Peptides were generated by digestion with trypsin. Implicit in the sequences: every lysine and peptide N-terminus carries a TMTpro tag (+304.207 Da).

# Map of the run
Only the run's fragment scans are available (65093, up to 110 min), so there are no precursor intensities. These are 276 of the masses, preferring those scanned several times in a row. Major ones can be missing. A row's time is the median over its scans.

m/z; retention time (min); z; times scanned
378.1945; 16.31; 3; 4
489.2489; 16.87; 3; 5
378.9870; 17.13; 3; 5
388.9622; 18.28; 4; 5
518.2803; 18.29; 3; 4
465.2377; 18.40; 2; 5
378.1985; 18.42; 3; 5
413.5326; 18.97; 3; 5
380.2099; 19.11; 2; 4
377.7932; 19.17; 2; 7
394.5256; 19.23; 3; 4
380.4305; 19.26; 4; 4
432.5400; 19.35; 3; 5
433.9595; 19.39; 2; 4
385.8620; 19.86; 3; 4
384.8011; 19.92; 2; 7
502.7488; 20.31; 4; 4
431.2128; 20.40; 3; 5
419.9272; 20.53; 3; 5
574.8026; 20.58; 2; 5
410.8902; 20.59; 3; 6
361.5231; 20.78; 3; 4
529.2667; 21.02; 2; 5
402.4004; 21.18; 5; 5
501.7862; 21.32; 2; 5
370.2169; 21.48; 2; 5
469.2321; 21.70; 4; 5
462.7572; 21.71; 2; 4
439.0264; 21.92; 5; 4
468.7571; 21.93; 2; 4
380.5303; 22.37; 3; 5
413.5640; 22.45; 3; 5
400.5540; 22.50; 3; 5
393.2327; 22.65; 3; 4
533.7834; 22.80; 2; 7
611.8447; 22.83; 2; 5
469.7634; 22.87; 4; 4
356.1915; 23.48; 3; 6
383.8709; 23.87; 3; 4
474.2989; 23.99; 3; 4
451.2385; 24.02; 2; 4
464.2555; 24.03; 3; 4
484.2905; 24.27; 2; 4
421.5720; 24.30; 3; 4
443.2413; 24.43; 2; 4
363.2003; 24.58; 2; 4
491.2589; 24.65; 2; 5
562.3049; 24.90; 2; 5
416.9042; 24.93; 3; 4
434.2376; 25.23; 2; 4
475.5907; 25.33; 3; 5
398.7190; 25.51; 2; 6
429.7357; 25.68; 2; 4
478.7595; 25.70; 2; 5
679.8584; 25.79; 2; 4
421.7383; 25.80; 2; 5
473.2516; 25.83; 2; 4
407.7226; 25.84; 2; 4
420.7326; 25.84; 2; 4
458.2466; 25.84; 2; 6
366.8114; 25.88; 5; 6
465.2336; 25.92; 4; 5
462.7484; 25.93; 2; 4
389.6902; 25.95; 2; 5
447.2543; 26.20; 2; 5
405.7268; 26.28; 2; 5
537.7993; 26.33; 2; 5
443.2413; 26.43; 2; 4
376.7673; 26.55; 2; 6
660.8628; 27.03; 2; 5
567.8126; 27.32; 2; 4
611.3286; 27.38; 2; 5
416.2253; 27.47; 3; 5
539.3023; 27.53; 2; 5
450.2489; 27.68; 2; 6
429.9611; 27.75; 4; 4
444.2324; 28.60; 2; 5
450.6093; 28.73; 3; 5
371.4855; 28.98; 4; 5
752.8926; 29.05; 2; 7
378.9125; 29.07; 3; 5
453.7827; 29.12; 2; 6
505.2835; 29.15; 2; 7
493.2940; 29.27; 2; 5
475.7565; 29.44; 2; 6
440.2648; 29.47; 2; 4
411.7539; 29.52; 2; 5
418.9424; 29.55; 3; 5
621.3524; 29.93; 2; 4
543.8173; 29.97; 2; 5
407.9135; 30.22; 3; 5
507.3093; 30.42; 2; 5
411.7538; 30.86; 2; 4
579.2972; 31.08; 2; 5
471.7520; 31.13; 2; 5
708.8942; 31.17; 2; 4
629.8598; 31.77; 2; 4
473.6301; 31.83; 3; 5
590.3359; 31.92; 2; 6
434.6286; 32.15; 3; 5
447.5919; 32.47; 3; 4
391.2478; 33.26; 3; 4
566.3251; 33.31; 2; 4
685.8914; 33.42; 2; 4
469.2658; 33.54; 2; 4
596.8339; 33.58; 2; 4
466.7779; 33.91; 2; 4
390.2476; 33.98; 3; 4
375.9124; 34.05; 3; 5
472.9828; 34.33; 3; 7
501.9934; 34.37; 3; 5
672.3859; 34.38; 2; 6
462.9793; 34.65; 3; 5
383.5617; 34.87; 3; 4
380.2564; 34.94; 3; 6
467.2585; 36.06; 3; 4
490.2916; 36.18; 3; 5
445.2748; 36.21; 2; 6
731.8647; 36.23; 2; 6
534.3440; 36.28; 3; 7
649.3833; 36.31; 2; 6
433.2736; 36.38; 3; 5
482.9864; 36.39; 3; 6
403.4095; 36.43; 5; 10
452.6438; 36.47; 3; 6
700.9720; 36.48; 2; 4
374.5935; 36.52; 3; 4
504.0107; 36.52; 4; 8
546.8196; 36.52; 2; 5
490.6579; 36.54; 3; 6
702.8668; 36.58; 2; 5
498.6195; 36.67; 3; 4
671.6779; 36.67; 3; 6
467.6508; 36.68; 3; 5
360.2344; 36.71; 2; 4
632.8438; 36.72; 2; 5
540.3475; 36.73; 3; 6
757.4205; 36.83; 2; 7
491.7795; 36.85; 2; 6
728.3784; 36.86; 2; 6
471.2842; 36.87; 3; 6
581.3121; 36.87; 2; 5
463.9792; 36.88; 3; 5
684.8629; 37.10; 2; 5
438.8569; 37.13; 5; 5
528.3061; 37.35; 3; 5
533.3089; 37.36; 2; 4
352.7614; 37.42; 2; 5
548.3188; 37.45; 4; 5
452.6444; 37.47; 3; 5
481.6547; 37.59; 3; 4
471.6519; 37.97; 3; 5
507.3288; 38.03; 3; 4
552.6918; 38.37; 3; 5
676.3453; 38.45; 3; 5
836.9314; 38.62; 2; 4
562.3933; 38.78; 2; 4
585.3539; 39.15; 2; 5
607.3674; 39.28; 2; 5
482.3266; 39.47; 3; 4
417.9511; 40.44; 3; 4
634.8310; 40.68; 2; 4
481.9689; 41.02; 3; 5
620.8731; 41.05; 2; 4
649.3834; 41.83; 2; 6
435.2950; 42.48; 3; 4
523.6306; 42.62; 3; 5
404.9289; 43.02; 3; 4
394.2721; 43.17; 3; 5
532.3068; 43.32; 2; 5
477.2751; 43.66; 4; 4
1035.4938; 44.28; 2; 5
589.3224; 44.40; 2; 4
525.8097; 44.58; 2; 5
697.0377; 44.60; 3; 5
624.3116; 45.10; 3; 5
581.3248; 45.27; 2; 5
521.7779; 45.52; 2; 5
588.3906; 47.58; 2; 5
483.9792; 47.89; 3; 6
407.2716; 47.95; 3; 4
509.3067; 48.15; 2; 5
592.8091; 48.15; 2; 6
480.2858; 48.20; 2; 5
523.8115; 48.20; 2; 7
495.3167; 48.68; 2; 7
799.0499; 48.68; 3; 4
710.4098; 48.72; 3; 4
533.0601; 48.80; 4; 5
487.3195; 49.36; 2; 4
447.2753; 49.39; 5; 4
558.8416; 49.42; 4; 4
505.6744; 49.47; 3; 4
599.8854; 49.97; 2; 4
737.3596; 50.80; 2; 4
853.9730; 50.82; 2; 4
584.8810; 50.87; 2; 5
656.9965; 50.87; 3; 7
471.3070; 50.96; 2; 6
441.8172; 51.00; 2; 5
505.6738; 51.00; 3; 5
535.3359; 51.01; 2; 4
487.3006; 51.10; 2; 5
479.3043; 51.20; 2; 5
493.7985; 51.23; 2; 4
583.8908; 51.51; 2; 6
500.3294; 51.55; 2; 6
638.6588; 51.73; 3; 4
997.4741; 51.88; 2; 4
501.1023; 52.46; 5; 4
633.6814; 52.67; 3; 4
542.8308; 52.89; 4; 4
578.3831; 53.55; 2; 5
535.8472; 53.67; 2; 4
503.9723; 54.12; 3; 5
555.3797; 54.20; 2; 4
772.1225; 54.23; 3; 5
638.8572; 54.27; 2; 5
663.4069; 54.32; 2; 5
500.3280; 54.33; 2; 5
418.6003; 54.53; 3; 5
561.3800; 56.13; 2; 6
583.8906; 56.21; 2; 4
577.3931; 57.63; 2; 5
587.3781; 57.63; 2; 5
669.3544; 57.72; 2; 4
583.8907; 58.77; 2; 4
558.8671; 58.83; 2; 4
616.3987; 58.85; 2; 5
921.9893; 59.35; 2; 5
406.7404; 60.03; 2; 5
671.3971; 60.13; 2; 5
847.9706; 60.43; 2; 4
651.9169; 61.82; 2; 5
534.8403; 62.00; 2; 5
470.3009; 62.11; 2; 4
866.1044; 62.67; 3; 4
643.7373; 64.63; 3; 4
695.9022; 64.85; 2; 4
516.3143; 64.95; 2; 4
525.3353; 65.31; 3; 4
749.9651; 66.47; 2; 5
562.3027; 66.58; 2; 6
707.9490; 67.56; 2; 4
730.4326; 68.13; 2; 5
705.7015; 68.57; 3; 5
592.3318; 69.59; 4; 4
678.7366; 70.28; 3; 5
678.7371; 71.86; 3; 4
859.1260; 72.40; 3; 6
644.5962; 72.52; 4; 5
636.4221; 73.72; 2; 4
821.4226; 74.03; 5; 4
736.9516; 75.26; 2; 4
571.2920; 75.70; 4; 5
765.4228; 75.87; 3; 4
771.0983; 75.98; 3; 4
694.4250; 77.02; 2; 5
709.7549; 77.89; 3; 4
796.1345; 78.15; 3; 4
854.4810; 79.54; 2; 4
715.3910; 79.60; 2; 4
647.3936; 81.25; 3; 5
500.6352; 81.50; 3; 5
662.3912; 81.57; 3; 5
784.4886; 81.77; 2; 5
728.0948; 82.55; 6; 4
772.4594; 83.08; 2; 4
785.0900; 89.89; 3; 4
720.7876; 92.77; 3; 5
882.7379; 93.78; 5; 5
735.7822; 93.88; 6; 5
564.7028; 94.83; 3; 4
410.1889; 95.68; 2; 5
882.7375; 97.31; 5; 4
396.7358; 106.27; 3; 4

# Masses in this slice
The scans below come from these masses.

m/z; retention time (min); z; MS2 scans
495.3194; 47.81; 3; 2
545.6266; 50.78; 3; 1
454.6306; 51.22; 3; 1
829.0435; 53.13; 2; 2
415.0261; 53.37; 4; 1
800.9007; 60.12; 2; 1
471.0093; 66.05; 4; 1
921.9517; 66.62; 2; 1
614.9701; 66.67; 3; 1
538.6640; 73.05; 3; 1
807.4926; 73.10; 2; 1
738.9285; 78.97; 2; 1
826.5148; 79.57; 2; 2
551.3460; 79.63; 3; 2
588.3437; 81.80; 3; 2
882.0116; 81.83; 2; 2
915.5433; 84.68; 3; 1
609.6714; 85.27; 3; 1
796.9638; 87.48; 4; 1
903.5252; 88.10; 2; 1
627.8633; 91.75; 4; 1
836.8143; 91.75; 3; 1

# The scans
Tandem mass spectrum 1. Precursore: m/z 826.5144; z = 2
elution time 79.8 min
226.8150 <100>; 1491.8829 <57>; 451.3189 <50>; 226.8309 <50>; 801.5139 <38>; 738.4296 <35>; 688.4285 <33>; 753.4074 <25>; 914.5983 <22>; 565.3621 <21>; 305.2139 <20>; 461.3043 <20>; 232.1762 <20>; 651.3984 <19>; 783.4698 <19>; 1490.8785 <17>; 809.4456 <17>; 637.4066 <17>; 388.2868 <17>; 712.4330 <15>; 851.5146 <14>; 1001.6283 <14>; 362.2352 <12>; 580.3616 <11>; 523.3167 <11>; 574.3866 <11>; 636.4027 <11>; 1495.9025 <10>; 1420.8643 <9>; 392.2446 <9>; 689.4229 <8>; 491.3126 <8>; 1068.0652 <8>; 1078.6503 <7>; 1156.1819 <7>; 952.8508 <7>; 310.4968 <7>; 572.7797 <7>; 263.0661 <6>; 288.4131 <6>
Ranking:
1. GVINILSAEK, 0.99
Identified fragments: 451.3189 y1, 580.3616 y2, 651.3984 y3, 738.4296 y4, 851.5146 y5, 1078.6503 y7, 362.2352 b1, 461.3043 b2, 574.3866 b3, 688.4285 b4, 801.5139 b5, 914.5983 b6, 1001.6283 b7, 305.2139 intact tag

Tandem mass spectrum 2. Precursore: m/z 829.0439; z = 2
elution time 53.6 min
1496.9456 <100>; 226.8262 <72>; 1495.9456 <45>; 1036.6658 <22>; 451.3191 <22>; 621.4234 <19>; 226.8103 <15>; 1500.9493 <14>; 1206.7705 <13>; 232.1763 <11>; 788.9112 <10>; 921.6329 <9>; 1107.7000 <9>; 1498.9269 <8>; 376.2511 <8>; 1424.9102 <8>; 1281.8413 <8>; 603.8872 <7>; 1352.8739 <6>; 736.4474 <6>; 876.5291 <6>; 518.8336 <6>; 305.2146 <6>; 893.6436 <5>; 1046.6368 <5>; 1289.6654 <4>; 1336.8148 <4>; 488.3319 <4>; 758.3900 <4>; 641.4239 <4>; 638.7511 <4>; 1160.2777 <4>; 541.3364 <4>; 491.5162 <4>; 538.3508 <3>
Ranking:
1. ALKDAVK, 0.95
Identified fragments: 451.3191 y1, 621.4234 y3, 736.4474 y4, 1281.8413 y6, 641.4239 y6^2, 376.2511 b1, 921.6329 b3, 1036.6658 b4, 518.8336 b4^2, 1107.7000 b5, 1206.7705 b6, 603.8872 b6^2, 893.6436 a3, 305.2146 intact tag

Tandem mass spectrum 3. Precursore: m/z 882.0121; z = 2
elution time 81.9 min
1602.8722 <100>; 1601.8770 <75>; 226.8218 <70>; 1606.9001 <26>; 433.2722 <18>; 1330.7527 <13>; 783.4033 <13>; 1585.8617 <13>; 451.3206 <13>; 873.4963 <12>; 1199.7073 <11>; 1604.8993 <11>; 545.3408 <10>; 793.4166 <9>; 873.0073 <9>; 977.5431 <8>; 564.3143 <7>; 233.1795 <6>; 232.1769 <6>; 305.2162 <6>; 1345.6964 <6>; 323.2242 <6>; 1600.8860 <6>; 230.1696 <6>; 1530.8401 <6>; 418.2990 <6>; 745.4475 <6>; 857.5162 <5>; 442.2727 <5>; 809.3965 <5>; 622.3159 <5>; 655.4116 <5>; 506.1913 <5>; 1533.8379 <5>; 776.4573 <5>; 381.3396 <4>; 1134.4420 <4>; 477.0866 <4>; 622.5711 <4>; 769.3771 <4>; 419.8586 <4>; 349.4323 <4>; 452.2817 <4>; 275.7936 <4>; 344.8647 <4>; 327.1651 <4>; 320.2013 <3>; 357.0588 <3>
Ranking:
1. QMTQLAQLGLLSR, 0.99
Identified fragments: 545.3408 y5, 857.5162 y8, 1199.7073 y11, 1330.7527 y12, 433.2722 b1, 564.3143 b2, 793.4166 b4, 977.5431 b6, 873.0073 p-H2O^2, 873.4963 p-NH3^2, 305.2162 intact tag

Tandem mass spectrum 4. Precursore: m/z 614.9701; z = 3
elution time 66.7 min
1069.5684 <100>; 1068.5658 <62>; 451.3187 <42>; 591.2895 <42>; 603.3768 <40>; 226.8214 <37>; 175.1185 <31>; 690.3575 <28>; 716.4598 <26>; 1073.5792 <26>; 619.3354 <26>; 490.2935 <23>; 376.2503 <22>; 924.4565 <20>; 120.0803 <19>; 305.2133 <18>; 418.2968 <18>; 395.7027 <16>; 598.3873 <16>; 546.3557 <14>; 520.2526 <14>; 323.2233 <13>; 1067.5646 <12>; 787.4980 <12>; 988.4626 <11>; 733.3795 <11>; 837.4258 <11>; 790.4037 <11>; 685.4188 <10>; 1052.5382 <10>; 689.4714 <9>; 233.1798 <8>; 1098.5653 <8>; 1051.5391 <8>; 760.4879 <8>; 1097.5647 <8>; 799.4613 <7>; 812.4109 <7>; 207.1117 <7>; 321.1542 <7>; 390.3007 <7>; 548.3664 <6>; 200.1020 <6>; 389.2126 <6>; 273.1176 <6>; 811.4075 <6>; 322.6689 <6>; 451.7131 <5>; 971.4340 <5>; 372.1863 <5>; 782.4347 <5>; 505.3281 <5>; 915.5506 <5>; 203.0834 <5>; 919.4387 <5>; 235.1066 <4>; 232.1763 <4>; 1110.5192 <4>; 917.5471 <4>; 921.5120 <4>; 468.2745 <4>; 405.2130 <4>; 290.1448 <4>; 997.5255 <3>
Ranking:
1. ANENGESFVAMVDR, 0.99
Identified fragments: 175.1185 y1, 290.1448 y2, 389.2126 y3, 520.2526 y4, 591.2895 y5, 690.3575 y6, 837.4258 y7, 924.4565 y8, 1110.5192 y10, 376.2503 b1, 490.2935 b2, 619.3354 b3, 733.3795 b4, 790.4037 b5, 919.4387 b6, 273.1176 y2-NH3, 372.1863 y3-NH3, 988.4626 b7-H2O, 405.2130 internal SFVA, 120.0803 F immonium, 305.2133 intact tag
Looks chimeric with: LQGIAQQNSFK [z=3] - 451.3187 y1, 546.3557 b2, 598.3873 y2, 603.3768 b3, 685.4188 y3, 716.4598 b4, 787.4980 b5, 799.4613 y4, 915.5506 b6

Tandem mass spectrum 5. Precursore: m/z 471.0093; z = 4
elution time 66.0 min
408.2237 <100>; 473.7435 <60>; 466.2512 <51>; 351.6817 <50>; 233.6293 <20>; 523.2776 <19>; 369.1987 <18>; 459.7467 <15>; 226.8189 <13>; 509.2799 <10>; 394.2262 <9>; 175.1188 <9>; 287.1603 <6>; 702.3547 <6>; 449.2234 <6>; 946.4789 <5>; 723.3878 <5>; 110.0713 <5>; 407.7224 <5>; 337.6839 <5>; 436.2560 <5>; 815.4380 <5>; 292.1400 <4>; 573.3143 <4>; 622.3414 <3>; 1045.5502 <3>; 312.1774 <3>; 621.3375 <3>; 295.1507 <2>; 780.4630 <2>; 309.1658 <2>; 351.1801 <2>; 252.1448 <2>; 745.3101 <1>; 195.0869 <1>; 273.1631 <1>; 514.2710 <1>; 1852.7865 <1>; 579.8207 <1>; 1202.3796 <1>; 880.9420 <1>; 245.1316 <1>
Ranking:
1. MHELMVITGVPGHR, 0.99
Identified fragments: 175.1188 y1, 312.1774 y2, 369.1987 y3, 466.2512 y4, 233.6293 y4^2, 622.3414 y6, 723.3878 y7, 436.2560 b1, 573.3143 b2, 287.1603 b2^2, 702.3547 b3, 351.6817 b3^2, 815.4380 b4, 408.2237 b4^2, 946.4789 b5, 473.7435 b5^2, 1045.5502 b6, 523.2776 b6^2, 579.8207 b7^2, 295.1507 y2-NH3, 449.2234 y4-NH3, 514.2710 b6-H2O^2, 621.3375 b8-H2O^2, 195.0869 internal GH, 245.1316 internal LM, 292.1400 internal PGH, 110.0713 H immonium

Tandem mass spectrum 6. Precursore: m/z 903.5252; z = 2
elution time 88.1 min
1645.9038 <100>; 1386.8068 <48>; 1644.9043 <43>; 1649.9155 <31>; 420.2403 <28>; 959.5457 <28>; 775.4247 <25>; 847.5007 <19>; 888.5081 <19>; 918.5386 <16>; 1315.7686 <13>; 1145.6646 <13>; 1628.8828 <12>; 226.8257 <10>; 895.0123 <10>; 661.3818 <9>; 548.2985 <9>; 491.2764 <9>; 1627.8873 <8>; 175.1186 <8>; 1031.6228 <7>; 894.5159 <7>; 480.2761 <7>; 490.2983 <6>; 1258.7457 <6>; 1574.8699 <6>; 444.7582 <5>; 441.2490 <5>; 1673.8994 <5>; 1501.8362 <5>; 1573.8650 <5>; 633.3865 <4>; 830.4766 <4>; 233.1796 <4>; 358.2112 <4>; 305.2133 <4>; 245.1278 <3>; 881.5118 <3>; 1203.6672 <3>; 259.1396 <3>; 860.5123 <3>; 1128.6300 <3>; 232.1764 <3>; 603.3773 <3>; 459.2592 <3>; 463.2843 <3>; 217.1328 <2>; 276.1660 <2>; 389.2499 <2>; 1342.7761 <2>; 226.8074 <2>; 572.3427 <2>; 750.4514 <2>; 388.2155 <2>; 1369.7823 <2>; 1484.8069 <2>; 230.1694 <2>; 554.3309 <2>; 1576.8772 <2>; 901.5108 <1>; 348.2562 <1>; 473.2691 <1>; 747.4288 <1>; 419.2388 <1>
Ranking:
1. DAGLNIAPFITLTR, 0.99
Identified fragments: 175.1186 y1, 276.1660 y2, 389.2499 y3, 490.2983 y4, 603.3773 y5, 750.4514 y6, 847.5007 y7, 918.5386 y8, 1031.6228 y9, 1145.6646 y10, 1258.7457 y11, 1315.7686 y12, 1386.8068 y13, 420.2403 b1, 491.2764 b2, 548.2985 b3, 661.3818 b4, 775.4247 b5, 888.5081 b6, 959.5457 b7, 1203.6672 b9, 259.1396 y2-NH3, 830.4766 y7-NH3, 901.5108 y8-NH3, 1128.6300 y10-NH3, 1369.7823 y13-NH3, 473.2691 b2-H2O, 463.2843 a2, 633.3865 a4, 747.4288 a5, 860.5123 a6, 894.5159 p-H2O^2, 895.0123 p-NH3^2, 217.1328 internal PF-CO, 245.1278 internal PF, 358.2112 internal PFI, 459.2592 internal PFIT, 572.3427 internal PFITL, 305.2133 intact tag

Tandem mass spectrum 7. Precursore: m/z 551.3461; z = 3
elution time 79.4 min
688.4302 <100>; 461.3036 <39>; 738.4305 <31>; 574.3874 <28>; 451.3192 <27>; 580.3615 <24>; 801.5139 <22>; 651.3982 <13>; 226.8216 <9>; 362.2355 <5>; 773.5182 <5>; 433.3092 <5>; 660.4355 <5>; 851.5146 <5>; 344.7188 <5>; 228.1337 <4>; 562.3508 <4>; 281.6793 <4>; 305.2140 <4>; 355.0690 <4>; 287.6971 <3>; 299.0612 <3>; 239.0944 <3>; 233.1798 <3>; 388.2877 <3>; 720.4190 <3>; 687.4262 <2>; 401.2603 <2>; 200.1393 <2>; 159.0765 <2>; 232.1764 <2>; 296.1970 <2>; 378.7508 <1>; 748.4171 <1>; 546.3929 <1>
The same neutral mass as scan 1, at another charge and at about the same time. The peaks in common include scan 1's b3, b4, b5, y1, y2, y3, y4 and y5.
Ranking:
1. GVINILSAEK, 0.99
Identified fragments: 451.3192 y1, 580.3615 y2, 651.3982 y3, 738.4305 y4, 851.5146 y5, 362.2355 b1, 461.3036 b2, 574.3874 b3, 688.4302 b4, 801.5139 b5, 562.3508 y2-H2O, 281.6793 y2-H2O^2, 720.4190 y4-H2O, 433.3092 a2, 546.3929 a3, 660.4355 a4, 773.5182 a5, 159.0765 internal SA, 200.1393 internal IN-CO, 228.1337 internal IN, 305.2140 intact tag

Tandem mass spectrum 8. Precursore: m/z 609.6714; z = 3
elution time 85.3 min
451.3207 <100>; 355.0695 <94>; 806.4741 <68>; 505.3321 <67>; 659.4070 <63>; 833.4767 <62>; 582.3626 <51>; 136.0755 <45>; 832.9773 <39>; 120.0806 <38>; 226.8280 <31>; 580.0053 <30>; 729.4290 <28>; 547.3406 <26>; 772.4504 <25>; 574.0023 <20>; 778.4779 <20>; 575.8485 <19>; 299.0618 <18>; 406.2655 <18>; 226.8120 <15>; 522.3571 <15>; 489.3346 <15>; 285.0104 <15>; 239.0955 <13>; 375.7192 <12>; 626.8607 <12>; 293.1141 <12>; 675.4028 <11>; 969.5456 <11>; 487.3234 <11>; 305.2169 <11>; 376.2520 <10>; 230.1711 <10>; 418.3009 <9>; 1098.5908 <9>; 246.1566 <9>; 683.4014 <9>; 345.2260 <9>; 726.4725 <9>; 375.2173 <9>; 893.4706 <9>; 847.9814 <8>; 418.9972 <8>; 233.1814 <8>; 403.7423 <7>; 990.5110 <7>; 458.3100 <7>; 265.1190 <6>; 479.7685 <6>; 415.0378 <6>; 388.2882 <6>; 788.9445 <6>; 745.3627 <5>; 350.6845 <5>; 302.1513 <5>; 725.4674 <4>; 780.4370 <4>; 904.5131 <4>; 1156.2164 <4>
Ranking:
1. SIPGFYEFMK, 0.50
2. TVPGFYEFMK, 0.40
Identified fragments, taking the likeliest candidate: 451.3207 y1, 582.3626 y2, 729.4290 y3, 505.3321 b2, 659.4070 b4, 806.4741 b5, 969.5456 b6, 1098.5908 b7, 487.3234 b2-H2O, 778.4779 a5, 265.1190 internal YE-CO, 293.1141 internal YE, 302.1513 internal PGF, 120.0806 F immonium, 136.0755 Y immonium, 305.2169 intact tag

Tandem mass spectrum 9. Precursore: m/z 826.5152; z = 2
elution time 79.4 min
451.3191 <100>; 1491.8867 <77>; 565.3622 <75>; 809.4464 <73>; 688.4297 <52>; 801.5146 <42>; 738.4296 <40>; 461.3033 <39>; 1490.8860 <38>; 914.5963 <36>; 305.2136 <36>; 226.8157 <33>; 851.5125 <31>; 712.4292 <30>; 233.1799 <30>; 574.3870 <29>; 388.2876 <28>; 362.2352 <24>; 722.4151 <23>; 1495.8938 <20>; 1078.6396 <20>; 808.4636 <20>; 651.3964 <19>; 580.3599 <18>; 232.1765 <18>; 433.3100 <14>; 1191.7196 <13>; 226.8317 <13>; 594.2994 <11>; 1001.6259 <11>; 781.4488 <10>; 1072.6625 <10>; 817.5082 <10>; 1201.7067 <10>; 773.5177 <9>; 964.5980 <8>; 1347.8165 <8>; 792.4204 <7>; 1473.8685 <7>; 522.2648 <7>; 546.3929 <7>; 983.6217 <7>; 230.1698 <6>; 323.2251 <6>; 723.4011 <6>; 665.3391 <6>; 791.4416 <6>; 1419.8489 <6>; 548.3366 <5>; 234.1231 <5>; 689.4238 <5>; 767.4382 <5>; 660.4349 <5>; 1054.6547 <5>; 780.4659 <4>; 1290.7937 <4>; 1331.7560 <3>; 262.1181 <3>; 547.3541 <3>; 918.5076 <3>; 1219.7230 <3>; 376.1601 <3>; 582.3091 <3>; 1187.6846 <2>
The same neutral mass as scan 7, in a different charge state and at about the same time. Shared peaks include that scan's b3, b4, b5, y1, y2, y3, y4 and y5.
Ranking:
1. GVINILSAEK, 0.99
Identified fragments: 451.3191 y1, 580.3599 y2, 651.3964 y3, 738.4296 y4, 851.5125 y5, 964.5980 y6, 1078.6396 y7, 1191.7196 y8, 1290.7937 y9, 362.2352 b1, 461.3033 b2, 574.3870 b3, 688.4297 b4, 801.5146 b5, 914.5963 b6, 1001.6259 b7, 1072.6625 b8, 1201.7067 b9, 983.6217 b7-H2O, 1054.6547 b8-H2O, 433.3100 a2, 546.3929 a3, 660.4349 a4, 773.5177 a5, 817.5082 p-H2O^2, 305.2136 intact tag

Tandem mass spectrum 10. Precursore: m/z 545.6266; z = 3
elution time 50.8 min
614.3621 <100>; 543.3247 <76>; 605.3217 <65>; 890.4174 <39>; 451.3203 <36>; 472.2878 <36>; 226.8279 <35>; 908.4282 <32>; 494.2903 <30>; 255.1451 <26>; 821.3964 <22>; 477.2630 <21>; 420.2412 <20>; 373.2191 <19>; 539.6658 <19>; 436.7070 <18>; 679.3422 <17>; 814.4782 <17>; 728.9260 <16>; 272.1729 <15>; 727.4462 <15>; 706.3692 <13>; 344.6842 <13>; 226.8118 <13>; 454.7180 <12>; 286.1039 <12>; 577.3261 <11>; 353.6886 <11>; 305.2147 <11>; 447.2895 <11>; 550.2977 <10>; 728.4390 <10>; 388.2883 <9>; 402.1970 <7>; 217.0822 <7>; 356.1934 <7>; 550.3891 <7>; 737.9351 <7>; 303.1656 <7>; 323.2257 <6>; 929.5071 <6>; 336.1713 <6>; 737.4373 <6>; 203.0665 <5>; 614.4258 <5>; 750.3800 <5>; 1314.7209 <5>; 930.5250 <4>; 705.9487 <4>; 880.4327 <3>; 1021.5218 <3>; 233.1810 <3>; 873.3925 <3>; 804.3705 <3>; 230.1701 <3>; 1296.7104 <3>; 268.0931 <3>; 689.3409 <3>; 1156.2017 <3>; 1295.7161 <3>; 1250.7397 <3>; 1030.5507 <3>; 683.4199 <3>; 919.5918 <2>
Ranking:
1. DGQTDSLAAVTPR, 0.99
Identified fragments: 272.1729 y2, 373.2191 y3, 472.2878 y4, 543.3247 y5, 614.3621 y6, 727.4462 y7, 814.4782 y8, 929.5071 y9, 1030.5507 y10, 420.2412 b1, 477.2630 b2, 605.3217 b3, 706.3692 b4, 821.3964 b5, 908.4282 b6, 1021.5218 b7, 255.1451 y2-NH3, 356.1934 y3-NH3, 689.3409 b4-NH3, 804.3705 b5-NH3, 890.4174 b6-H2O, 577.3261 a3, 880.4327 a6, 203.0665 internal DS, 217.0822 internal TD, 305.2147 intact tag

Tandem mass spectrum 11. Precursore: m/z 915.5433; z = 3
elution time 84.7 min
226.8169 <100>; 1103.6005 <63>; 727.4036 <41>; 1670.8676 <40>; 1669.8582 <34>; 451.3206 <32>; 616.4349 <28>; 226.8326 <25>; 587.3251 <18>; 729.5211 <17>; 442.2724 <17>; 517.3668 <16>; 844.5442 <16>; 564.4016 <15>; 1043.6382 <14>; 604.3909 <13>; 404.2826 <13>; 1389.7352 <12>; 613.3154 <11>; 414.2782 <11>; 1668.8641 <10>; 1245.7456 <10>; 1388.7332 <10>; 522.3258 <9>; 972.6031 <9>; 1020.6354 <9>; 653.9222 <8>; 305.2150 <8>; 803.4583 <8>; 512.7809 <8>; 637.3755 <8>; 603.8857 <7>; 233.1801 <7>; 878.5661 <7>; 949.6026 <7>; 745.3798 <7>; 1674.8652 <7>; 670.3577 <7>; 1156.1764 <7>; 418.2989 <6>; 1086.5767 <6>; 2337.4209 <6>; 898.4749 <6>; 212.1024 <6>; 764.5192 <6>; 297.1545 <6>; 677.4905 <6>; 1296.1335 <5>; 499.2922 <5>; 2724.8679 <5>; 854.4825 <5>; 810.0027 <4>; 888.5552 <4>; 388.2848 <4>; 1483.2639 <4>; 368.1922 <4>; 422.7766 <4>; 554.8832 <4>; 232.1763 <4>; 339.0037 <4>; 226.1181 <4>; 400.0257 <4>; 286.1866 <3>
Ranking:
1. VIVIDQAQTLNPQAANSLLK, 0.99
Identified fragments: 451.3206 y1, 564.4016 y2, 677.4905 y3, 764.5192 y4, 878.5661 y5, 949.6026 y6, 1020.6354 y7, 1245.7456 y9, 404.2826 b1, 517.3668 b2, 616.4349 b3, 729.5211 b4, 844.5442 b5, 972.6031 b6, 1043.6382 b7, 297.1545 internal PQA, 368.1922 internal PQAA, 305.2150 intact tag

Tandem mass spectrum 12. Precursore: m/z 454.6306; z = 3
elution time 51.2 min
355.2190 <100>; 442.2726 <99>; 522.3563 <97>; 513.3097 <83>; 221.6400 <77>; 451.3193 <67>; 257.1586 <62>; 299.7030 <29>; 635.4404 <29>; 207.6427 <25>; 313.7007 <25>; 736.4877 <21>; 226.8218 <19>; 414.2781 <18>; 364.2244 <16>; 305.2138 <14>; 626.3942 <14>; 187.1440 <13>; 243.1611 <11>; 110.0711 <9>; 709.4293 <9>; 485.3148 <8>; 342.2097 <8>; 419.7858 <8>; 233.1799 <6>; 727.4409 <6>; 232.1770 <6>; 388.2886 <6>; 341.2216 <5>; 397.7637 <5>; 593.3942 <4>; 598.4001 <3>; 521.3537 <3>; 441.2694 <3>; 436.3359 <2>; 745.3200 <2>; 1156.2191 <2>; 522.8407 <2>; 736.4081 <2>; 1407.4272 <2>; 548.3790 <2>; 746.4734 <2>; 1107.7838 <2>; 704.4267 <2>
Ranking:
1. HALTLAK, 0.99
Identified fragments: 451.3193 y1, 522.3563 y2, 635.4404 y3, 736.4877 y4, 442.2726 b1, 221.6400 b1^2, 513.3097 b2, 257.1586 b2^2, 626.3942 b3, 313.7007 b3^2, 727.4409 b4, 364.2244 b4^2, 709.4293 b4-H2O, 355.2190 b4-H2O^2, 414.2781 a1, 485.3148 a2, 598.4001 a3, 110.0711 H immonium, 305.2138 intact tag

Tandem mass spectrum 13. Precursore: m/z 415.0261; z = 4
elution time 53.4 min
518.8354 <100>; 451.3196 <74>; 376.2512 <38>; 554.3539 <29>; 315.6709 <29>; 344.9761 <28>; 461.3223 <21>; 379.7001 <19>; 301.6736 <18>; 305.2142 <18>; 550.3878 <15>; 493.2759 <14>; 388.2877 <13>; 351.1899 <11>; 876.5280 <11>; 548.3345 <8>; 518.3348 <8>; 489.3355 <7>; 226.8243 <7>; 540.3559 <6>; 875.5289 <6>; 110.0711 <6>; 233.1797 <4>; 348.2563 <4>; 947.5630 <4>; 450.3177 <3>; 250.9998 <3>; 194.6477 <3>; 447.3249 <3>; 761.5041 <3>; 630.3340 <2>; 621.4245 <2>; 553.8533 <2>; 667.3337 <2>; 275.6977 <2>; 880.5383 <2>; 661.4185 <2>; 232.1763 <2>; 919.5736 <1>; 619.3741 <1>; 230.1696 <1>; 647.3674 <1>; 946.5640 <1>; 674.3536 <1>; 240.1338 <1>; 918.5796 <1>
The same neutral mass as scan 2, in a different charge state and at about the same time. The peaks in common include that scan's b1, b4^2, y1 and y3.
Ranking:
1. ALKDAVK, 0.95
2. ALKGEVK, 0.05
Identified fragments, taking the likeliest candidate: 451.3196 y1, 550.3878 y2, 275.6977 y2^2, 621.4245 y3, 376.2512 b1, 489.3355 b2, 461.3223 b3^2, 518.8354 b4^2, 554.3539 b5^2, 348.2563 a1, 548.3345 internal KD, 619.3741 internal KDA, 661.4185 internal LKD, 305.2142 intact tag

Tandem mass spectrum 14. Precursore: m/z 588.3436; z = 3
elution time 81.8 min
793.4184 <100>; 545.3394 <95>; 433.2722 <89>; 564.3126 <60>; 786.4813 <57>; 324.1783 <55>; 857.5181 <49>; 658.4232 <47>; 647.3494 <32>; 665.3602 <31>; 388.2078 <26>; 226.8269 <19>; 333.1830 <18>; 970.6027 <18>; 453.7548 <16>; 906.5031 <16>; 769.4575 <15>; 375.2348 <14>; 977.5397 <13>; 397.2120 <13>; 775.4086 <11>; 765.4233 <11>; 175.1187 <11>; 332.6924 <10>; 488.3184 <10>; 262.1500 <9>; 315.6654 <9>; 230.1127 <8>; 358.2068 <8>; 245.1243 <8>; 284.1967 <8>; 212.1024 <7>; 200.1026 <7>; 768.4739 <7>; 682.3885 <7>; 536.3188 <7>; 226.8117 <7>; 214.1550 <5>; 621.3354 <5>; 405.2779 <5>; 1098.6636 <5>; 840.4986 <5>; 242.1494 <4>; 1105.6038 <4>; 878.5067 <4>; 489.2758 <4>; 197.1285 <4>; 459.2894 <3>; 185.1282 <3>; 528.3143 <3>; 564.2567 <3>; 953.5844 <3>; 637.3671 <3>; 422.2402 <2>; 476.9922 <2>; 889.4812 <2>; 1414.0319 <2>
The same neutral mass as scan 3, in a different charge state and at about the same time. Recurring here: scan 3's b1, b2, b4, b6, y5 and y8.
Ranking:
1. QMTQLAQLGLLSR, 0.99
Identified fragments: 175.1187 y1, 262.1500 y2, 375.2348 y3, 488.3184 y4, 545.3394 y5, 658.4232 y6, 786.4813 y7, 857.5181 y8, 970.6027 y9, 1098.6636 y10, 433.2722 b1, 564.3126 b2, 665.3602 b3, 793.4184 b4, 906.5031 b5, 977.5397 b6, 1105.6038 b7, 245.1243 y2-NH3, 358.2068 y3-NH3, 528.3143 y5-NH3, 768.4739 y7-H2O, 769.4575 y7-NH3, 840.4986 y8-NH3, 953.5844 y9-NH3, 647.3494 b3-H2O, 775.4086 b4-H2O, 889.4812 b5-NH3, 405.2779 a1, 536.3188 a2, 637.3671 a3, 765.4233 a4, 878.5067 a5, 185.1282 internal LA, 200.1026 internal AQ, 212.1024 internal TQ-H2O, 214.1550 internal QL-CO, 230.1127 internal TQ, 242.1494 internal QL, 284.1967 internal LGL

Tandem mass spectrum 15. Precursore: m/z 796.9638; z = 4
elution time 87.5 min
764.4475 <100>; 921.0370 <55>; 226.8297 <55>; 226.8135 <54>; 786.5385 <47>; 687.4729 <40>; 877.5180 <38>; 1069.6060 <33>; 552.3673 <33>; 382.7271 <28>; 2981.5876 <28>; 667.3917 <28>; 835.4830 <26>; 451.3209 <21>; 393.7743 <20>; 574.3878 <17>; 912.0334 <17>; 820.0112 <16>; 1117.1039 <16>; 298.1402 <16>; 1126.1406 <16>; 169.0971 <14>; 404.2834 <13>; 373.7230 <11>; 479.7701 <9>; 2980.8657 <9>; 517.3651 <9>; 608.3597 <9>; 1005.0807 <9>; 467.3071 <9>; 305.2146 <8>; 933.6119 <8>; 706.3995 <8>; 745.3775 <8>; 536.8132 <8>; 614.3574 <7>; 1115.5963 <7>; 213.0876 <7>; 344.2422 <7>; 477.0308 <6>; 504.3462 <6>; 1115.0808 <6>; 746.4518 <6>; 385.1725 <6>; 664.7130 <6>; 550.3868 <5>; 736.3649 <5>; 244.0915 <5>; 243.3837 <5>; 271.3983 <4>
Ranking:
1. VIGIVFSDAKDSPAELVAPDTK, 0.99
Identified fragments: 451.3209 y1, 552.3673 y2, 667.3917 y3, 764.4475 y4, 382.7271 y4^2, 835.4830 y5, 404.2834 b1, 517.3651 b2, 574.3878 b3, 687.4729 b4, 786.5385 b5, 933.6119 b6, 820.0112 b10^2, 877.5180 b11^2, 921.0370 b12^2, 1005.0807 b14^2, 1069.6060 b15^2, 1126.1406 b16^2, 373.7230 y4-H2O^2, 912.0334 b12-H2O^2, 169.0971 internal PA, 213.0876 internal PD, 298.1402 internal PAE, 385.1725 internal SPAE, 504.3462 internal AK, 305.2146 intact tag

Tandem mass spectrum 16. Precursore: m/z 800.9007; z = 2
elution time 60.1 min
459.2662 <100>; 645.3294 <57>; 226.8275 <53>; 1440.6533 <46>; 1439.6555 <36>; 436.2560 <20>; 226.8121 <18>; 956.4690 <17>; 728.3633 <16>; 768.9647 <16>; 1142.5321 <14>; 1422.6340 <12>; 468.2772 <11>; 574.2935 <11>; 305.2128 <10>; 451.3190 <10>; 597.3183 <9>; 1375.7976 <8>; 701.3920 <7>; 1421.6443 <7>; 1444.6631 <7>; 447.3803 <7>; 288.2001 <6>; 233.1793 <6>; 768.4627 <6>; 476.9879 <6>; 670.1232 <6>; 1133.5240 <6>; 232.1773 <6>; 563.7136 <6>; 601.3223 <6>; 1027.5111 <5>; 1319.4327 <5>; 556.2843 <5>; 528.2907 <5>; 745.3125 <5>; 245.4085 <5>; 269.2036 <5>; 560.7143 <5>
Ranking:
1. YEMIDAN[+0.9840]GNLR, 0.99
Identified fragments: 288.2001 y2, 459.2662 y4, 574.2935 y5, 645.3294 y6, 1133.5240 y10, 468.2772 b1, 597.3183 b2, 728.3633 b3, 956.4690 b5, 1027.5111 b6, 1142.5321 b7, 305.2128 intact tag

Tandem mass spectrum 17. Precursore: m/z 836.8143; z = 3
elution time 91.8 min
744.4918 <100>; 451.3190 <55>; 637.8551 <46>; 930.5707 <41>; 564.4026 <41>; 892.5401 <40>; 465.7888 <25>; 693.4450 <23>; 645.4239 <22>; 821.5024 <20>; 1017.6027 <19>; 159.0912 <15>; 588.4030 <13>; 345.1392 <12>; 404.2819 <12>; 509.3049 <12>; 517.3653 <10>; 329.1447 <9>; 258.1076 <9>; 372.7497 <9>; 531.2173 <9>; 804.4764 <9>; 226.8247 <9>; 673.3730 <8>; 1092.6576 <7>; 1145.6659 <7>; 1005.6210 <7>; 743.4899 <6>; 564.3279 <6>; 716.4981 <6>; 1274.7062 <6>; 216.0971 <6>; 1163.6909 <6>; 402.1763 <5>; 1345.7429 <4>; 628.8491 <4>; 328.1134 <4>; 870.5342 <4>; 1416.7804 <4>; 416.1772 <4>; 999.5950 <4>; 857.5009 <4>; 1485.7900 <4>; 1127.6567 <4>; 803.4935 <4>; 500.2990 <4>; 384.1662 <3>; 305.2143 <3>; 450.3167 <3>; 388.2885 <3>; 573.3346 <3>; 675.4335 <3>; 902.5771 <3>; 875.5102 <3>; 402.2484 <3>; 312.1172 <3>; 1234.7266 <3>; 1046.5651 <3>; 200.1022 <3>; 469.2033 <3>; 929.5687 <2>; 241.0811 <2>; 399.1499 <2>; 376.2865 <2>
Ranking:
1. VLAGVWSQEAASIAQEIK, 0.99
Identified fragments: 451.3190 y1, 564.4026 y2, 693.4450 y3, 821.5024 y4, 892.5401 y5, 1005.6210 y6, 1092.6576 y7, 1163.6909 y8, 1234.7266 y9, 404.2819 b1, 517.3653 b2, 588.4030 b3, 645.4239 b4, 744.4918 b5, 930.5707 b6, 1017.6027 b7, 1145.6659 b8, 1274.7062 b9, 1345.7429 b10, 1416.7804 b11, 675.4335 y3-H2O, 803.4935 y4-H2O, 804.4764 y4-NH3, 402.2484 y4-H2O^2, 875.5102 y5-NH3, 999.5950 b7-H2O, 1127.6567 b8-H2O, 1485.7900 b12-H2O, 376.2865 a1, 716.4981 a5, 902.5771 a6, 200.1022 internal AQ, 216.0971 internal SQ, 258.1076 internal QE, 329.1447 internal QEA, 345.1392 internal SQE, 384.1662 internal WSQ-H2O, 402.1763 internal WSQ, 416.1772 internal SQEA, 531.2173 internal WSQE, 159.0912 W immonium, 305.2143 intact tag

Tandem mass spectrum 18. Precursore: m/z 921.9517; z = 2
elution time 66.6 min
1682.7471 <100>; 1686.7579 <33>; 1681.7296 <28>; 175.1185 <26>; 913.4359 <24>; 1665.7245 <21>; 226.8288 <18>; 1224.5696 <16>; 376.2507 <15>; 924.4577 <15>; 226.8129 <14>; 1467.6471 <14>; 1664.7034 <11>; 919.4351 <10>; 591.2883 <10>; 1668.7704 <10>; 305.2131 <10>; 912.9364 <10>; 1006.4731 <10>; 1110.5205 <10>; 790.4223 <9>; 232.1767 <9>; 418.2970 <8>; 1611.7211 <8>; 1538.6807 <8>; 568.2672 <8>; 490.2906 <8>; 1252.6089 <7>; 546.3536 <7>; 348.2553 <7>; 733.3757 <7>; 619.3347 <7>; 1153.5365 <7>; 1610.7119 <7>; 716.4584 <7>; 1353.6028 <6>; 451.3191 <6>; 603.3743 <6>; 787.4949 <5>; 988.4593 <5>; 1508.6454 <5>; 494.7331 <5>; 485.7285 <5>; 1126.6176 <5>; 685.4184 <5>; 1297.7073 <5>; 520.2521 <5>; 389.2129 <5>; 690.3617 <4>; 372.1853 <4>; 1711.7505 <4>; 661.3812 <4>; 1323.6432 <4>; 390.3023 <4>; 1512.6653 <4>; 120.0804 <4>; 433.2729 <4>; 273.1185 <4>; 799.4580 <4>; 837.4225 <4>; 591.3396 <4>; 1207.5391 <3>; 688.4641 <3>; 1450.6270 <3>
The same neutral mass as scan 4, at another charge and at about the same time. Recurring here: that scan's y1, y3, y4, y5, y6, y7, y8 and y10.
Ranking:
1. ANENGESFVAMVDR, 0.99
Identified fragments: 175.1185 y1, 389.2129 y3, 520.2521 y4, 591.2883 y5, 690.3617 y6, 837.4225 y7, 924.4577 y8, 1110.5205 y10, 1224.5696 y11, 1353.6028 y12, 1467.6471 y13, 376.2507 b1, 490.2906 b2, 619.3347 b3, 733.3757 b4, 919.4351 b6, 1006.4731 b7, 1153.5365 b8, 1252.6089 b9, 1323.6432 b10, 1668.7704 b13, 273.1185 y2-NH3, 372.1853 y3-NH3, 1207.5391 y11-NH3, 1450.6270 y13-NH3, 988.4593 b7-H2O, 348.2553 a1, 591.3396 a3, 912.9364 p-H2O^2, 913.4359 p-NH3^2, 120.0804 F immonium, 305.2131 intact tag
Looks chimeric with: LQGIAQQNSFK [z=2] - 451.3191 y1, 546.3536 b2, 603.3743 b3, 685.4184 y3, 716.4584 b4, 787.4949 b5, 799.4580 y4, 1126.6176 y7

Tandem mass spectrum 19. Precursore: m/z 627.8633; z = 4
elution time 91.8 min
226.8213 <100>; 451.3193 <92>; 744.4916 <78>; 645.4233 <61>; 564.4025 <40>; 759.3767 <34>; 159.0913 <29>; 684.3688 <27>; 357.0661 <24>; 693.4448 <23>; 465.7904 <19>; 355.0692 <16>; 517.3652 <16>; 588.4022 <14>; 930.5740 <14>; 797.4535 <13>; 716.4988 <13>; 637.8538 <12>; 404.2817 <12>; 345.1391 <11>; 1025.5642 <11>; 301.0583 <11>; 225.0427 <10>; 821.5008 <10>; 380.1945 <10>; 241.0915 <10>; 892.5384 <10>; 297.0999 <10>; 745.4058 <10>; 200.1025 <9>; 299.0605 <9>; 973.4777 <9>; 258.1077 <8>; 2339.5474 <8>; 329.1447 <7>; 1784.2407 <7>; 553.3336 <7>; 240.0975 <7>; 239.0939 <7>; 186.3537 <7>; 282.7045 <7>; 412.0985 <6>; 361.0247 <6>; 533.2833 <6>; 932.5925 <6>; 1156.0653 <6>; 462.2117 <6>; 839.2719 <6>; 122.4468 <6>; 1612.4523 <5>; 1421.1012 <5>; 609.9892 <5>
Same neutral mass as scan 17, at another charge and at about the same time. Recurring here: scan 17's b4, b5, b6, y1, y2, y3, y4 and y5.
Ranking:
1. VLAGVWSQEAASIAQEIK, 0.99
Identified fragments: 451.3193 y1, 564.4025 y2, 282.7045 y2^2, 693.4448 y3, 821.5008 y4, 892.5384 y5, 404.2817 b1, 517.3652 b2, 588.4022 b3, 645.4233 b4, 744.4916 b5, 930.5740 b6, 716.4988 a5, 200.1025 internal AQ, 240.0975 internal QE-H2O, 258.1077 internal QE, 329.1447 internal QEA, 345.1391 internal SQE, 159.0913 W immonium

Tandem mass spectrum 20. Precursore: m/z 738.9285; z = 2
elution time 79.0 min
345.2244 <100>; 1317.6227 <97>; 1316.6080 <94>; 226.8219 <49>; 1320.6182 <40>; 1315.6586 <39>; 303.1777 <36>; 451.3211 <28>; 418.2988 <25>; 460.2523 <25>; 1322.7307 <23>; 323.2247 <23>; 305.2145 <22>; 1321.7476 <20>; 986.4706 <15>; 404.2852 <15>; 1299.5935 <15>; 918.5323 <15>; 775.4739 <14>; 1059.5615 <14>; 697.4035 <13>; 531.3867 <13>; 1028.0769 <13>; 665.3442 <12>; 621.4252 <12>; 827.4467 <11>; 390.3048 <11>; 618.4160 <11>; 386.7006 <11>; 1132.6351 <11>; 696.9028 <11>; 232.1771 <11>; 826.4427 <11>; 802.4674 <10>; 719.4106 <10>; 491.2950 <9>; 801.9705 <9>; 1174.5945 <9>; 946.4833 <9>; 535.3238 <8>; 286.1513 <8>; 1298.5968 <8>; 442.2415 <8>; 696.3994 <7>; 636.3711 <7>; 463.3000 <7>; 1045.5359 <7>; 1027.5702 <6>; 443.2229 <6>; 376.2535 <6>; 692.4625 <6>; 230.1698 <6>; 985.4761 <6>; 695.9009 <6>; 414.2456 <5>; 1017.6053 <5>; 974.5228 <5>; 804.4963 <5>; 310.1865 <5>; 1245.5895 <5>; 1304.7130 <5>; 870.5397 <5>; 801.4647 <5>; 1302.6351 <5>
Ranking:
1. IISWNVN[+0.9840]GIR, 0.50
2. LISWNVN[+0.9840]GLR, 0.50
Identified fragments, taking the likeliest candidate: 345.2244 y3, 460.2523 y4, 946.4833 y8, 1059.5615 y9, 418.2988 b1, 531.3867 b2, 618.4160 b3, 804.4963 b4, 918.5323 b5, 1017.6053 b6, 1132.6351 b7, 442.2415 y4-H2O, 443.2229 y4-NH3, 390.3048 a1, 305.2145 intact tag

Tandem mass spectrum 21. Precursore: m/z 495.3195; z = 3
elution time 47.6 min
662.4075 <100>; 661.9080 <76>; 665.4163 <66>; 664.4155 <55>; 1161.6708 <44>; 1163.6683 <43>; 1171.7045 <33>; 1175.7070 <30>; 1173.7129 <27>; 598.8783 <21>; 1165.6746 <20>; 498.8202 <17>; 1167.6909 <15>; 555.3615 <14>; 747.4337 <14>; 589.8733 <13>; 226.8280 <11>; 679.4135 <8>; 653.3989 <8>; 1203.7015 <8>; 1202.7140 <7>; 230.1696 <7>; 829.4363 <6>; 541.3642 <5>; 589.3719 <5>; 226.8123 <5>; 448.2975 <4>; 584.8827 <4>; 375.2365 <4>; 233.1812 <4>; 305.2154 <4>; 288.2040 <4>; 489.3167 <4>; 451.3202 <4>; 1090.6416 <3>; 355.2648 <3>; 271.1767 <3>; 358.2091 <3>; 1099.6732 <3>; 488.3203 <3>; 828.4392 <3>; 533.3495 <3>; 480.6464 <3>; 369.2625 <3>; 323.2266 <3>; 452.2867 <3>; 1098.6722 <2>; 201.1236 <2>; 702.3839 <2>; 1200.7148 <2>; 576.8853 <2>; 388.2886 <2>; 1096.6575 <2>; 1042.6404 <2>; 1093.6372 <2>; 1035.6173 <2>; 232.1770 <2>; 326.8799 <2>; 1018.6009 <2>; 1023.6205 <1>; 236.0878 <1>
Ranking:
1. KGTTLSIR, 0.90
Identified fragments: 288.2040 y2, 375.2365 y3, 488.3203 y4, 589.3719 y5, 747.4337 y7, 369.2625 b1^2, 448.2975 b3^2, 498.8202 b4^2, 555.3615 b5^2, 598.8783 b6^2, 271.1767 y2-NH3, 358.2091 y3-NH3, 589.8733 b6-H2O^2, 489.3167 p-H2O^3, 305.2154 intact tag

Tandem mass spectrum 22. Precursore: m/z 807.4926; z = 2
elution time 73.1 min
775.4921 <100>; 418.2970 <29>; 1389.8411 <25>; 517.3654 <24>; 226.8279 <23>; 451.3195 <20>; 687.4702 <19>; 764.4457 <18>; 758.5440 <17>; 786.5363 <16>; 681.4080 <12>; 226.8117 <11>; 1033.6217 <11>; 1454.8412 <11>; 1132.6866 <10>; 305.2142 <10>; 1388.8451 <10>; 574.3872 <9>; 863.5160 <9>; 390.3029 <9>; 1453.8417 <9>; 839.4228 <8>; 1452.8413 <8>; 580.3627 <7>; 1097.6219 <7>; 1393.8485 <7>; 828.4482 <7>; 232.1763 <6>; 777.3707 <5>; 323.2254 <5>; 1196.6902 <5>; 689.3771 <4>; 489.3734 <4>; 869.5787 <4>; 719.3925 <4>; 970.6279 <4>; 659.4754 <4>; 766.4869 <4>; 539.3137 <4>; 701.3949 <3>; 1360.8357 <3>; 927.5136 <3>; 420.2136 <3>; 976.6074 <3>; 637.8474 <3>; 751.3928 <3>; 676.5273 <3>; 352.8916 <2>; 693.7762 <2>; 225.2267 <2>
Ranking:
1. LVGLVM[+15.9949]TEK, 0.99
Identified fragments: 451.3195 y1, 580.3627 y2, 681.4080 y3, 828.4482 y4, 927.5136 y5, 1097.6219 y7, 1196.6902 y8, 418.2970 b1, 517.3654 b2, 574.3872 b3, 687.4702 b4, 786.5363 b5, 764.4457 y4-CH4SO, 863.5160 y5-CH4SO, 1033.6217 y7-CH4SO, 1132.6866 y8-CH4SO, 869.5787 b6-CH4SO, 970.6279 b7-CH4SO, 390.3029 a1, 489.3734 a2, 659.4754 a4, 758.5440 a5, 775.4921 p-CH4SO^2, 305.2142 intact tag

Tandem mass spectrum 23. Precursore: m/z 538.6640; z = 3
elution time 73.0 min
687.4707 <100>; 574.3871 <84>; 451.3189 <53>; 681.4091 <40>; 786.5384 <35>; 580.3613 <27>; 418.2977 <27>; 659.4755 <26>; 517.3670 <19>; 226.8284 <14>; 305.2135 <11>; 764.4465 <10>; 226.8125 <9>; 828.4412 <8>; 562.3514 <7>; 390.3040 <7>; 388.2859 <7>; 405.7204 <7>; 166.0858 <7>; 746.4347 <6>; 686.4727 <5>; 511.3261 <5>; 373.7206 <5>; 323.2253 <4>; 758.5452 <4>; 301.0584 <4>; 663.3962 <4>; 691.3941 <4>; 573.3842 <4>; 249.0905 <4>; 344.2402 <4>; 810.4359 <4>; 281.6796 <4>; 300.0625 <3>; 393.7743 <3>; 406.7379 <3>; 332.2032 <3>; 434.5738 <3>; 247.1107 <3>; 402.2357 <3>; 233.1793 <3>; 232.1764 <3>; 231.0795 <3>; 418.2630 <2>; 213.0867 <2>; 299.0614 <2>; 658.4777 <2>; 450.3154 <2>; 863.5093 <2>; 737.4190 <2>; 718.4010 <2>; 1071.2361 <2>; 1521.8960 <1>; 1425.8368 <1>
The same neutral mass as scan 22, in a different charge state and at about the same time. Recurring here: scan 22's b2, b3, b4, b5, y1, y2, y3 and y4.
Ranking:
1. LVGLVM[+15.9949]TEK, 0.99
Identified fragments: 451.3189 y1, 580.3613 y2, 681.4091 y3, 828.4412 y4, 418.2977 b1, 517.3670 b2, 574.3871 b3, 687.4707 b4, 786.5384 b5, 562.3514 y2-H2O, 281.6796 y2-H2O^2, 663.3962 y3-H2O, 332.2032 y3-H2O^2, 764.4465 y4-CH4SO, 810.4359 y4-H2O, 405.7204 y4-H2O^2, 863.5093 y5-CH4SO, 390.3040 a1, 659.4755 a4, 758.5452 a5, 231.0795 internal M[+15.9949]T-H2O, 247.1107 internal VM[+15.9949], 249.0905 internal M[+15.9949]T, 305.2135 intact tag

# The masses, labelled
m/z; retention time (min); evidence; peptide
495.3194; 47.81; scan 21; KGTTLSIR
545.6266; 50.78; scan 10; DGQTDSLAAVTPR
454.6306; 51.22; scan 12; HALTLAK
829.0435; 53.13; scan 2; ALKDAVK
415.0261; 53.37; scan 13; ALKDAVK
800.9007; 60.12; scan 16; YEMIDAN[+0.9840]GNLR
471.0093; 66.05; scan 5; MHELMVITGVPGHR
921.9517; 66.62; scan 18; ANENGESFVAMVDR
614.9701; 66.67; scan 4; ANENGESFVAMVDR
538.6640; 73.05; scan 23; LVGLVM[+15.9949]TEK
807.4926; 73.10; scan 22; LVGLVM[+15.9949]TEK
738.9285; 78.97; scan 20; IISWNVN[+0.9840]GIR (I or L uncertain)
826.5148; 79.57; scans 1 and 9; GVINILSAEK
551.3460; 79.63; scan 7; GVINILSAEK
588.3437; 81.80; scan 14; QMTQLAQLGLLSR
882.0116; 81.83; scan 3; QMTQLAQLGLLSR
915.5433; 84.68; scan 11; VIVIDQAQTLNPQAANSLLK
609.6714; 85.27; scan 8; SIPGFYEFMK (uncertain)
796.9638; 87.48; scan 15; VIGIVFSDAKDSPAELVAPDTK
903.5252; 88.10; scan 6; DAGLNIAPFITLTR
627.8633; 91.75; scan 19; VLAGVWSQEAASIAQEIK
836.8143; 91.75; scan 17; VLAGVWSQEAASIAQEIK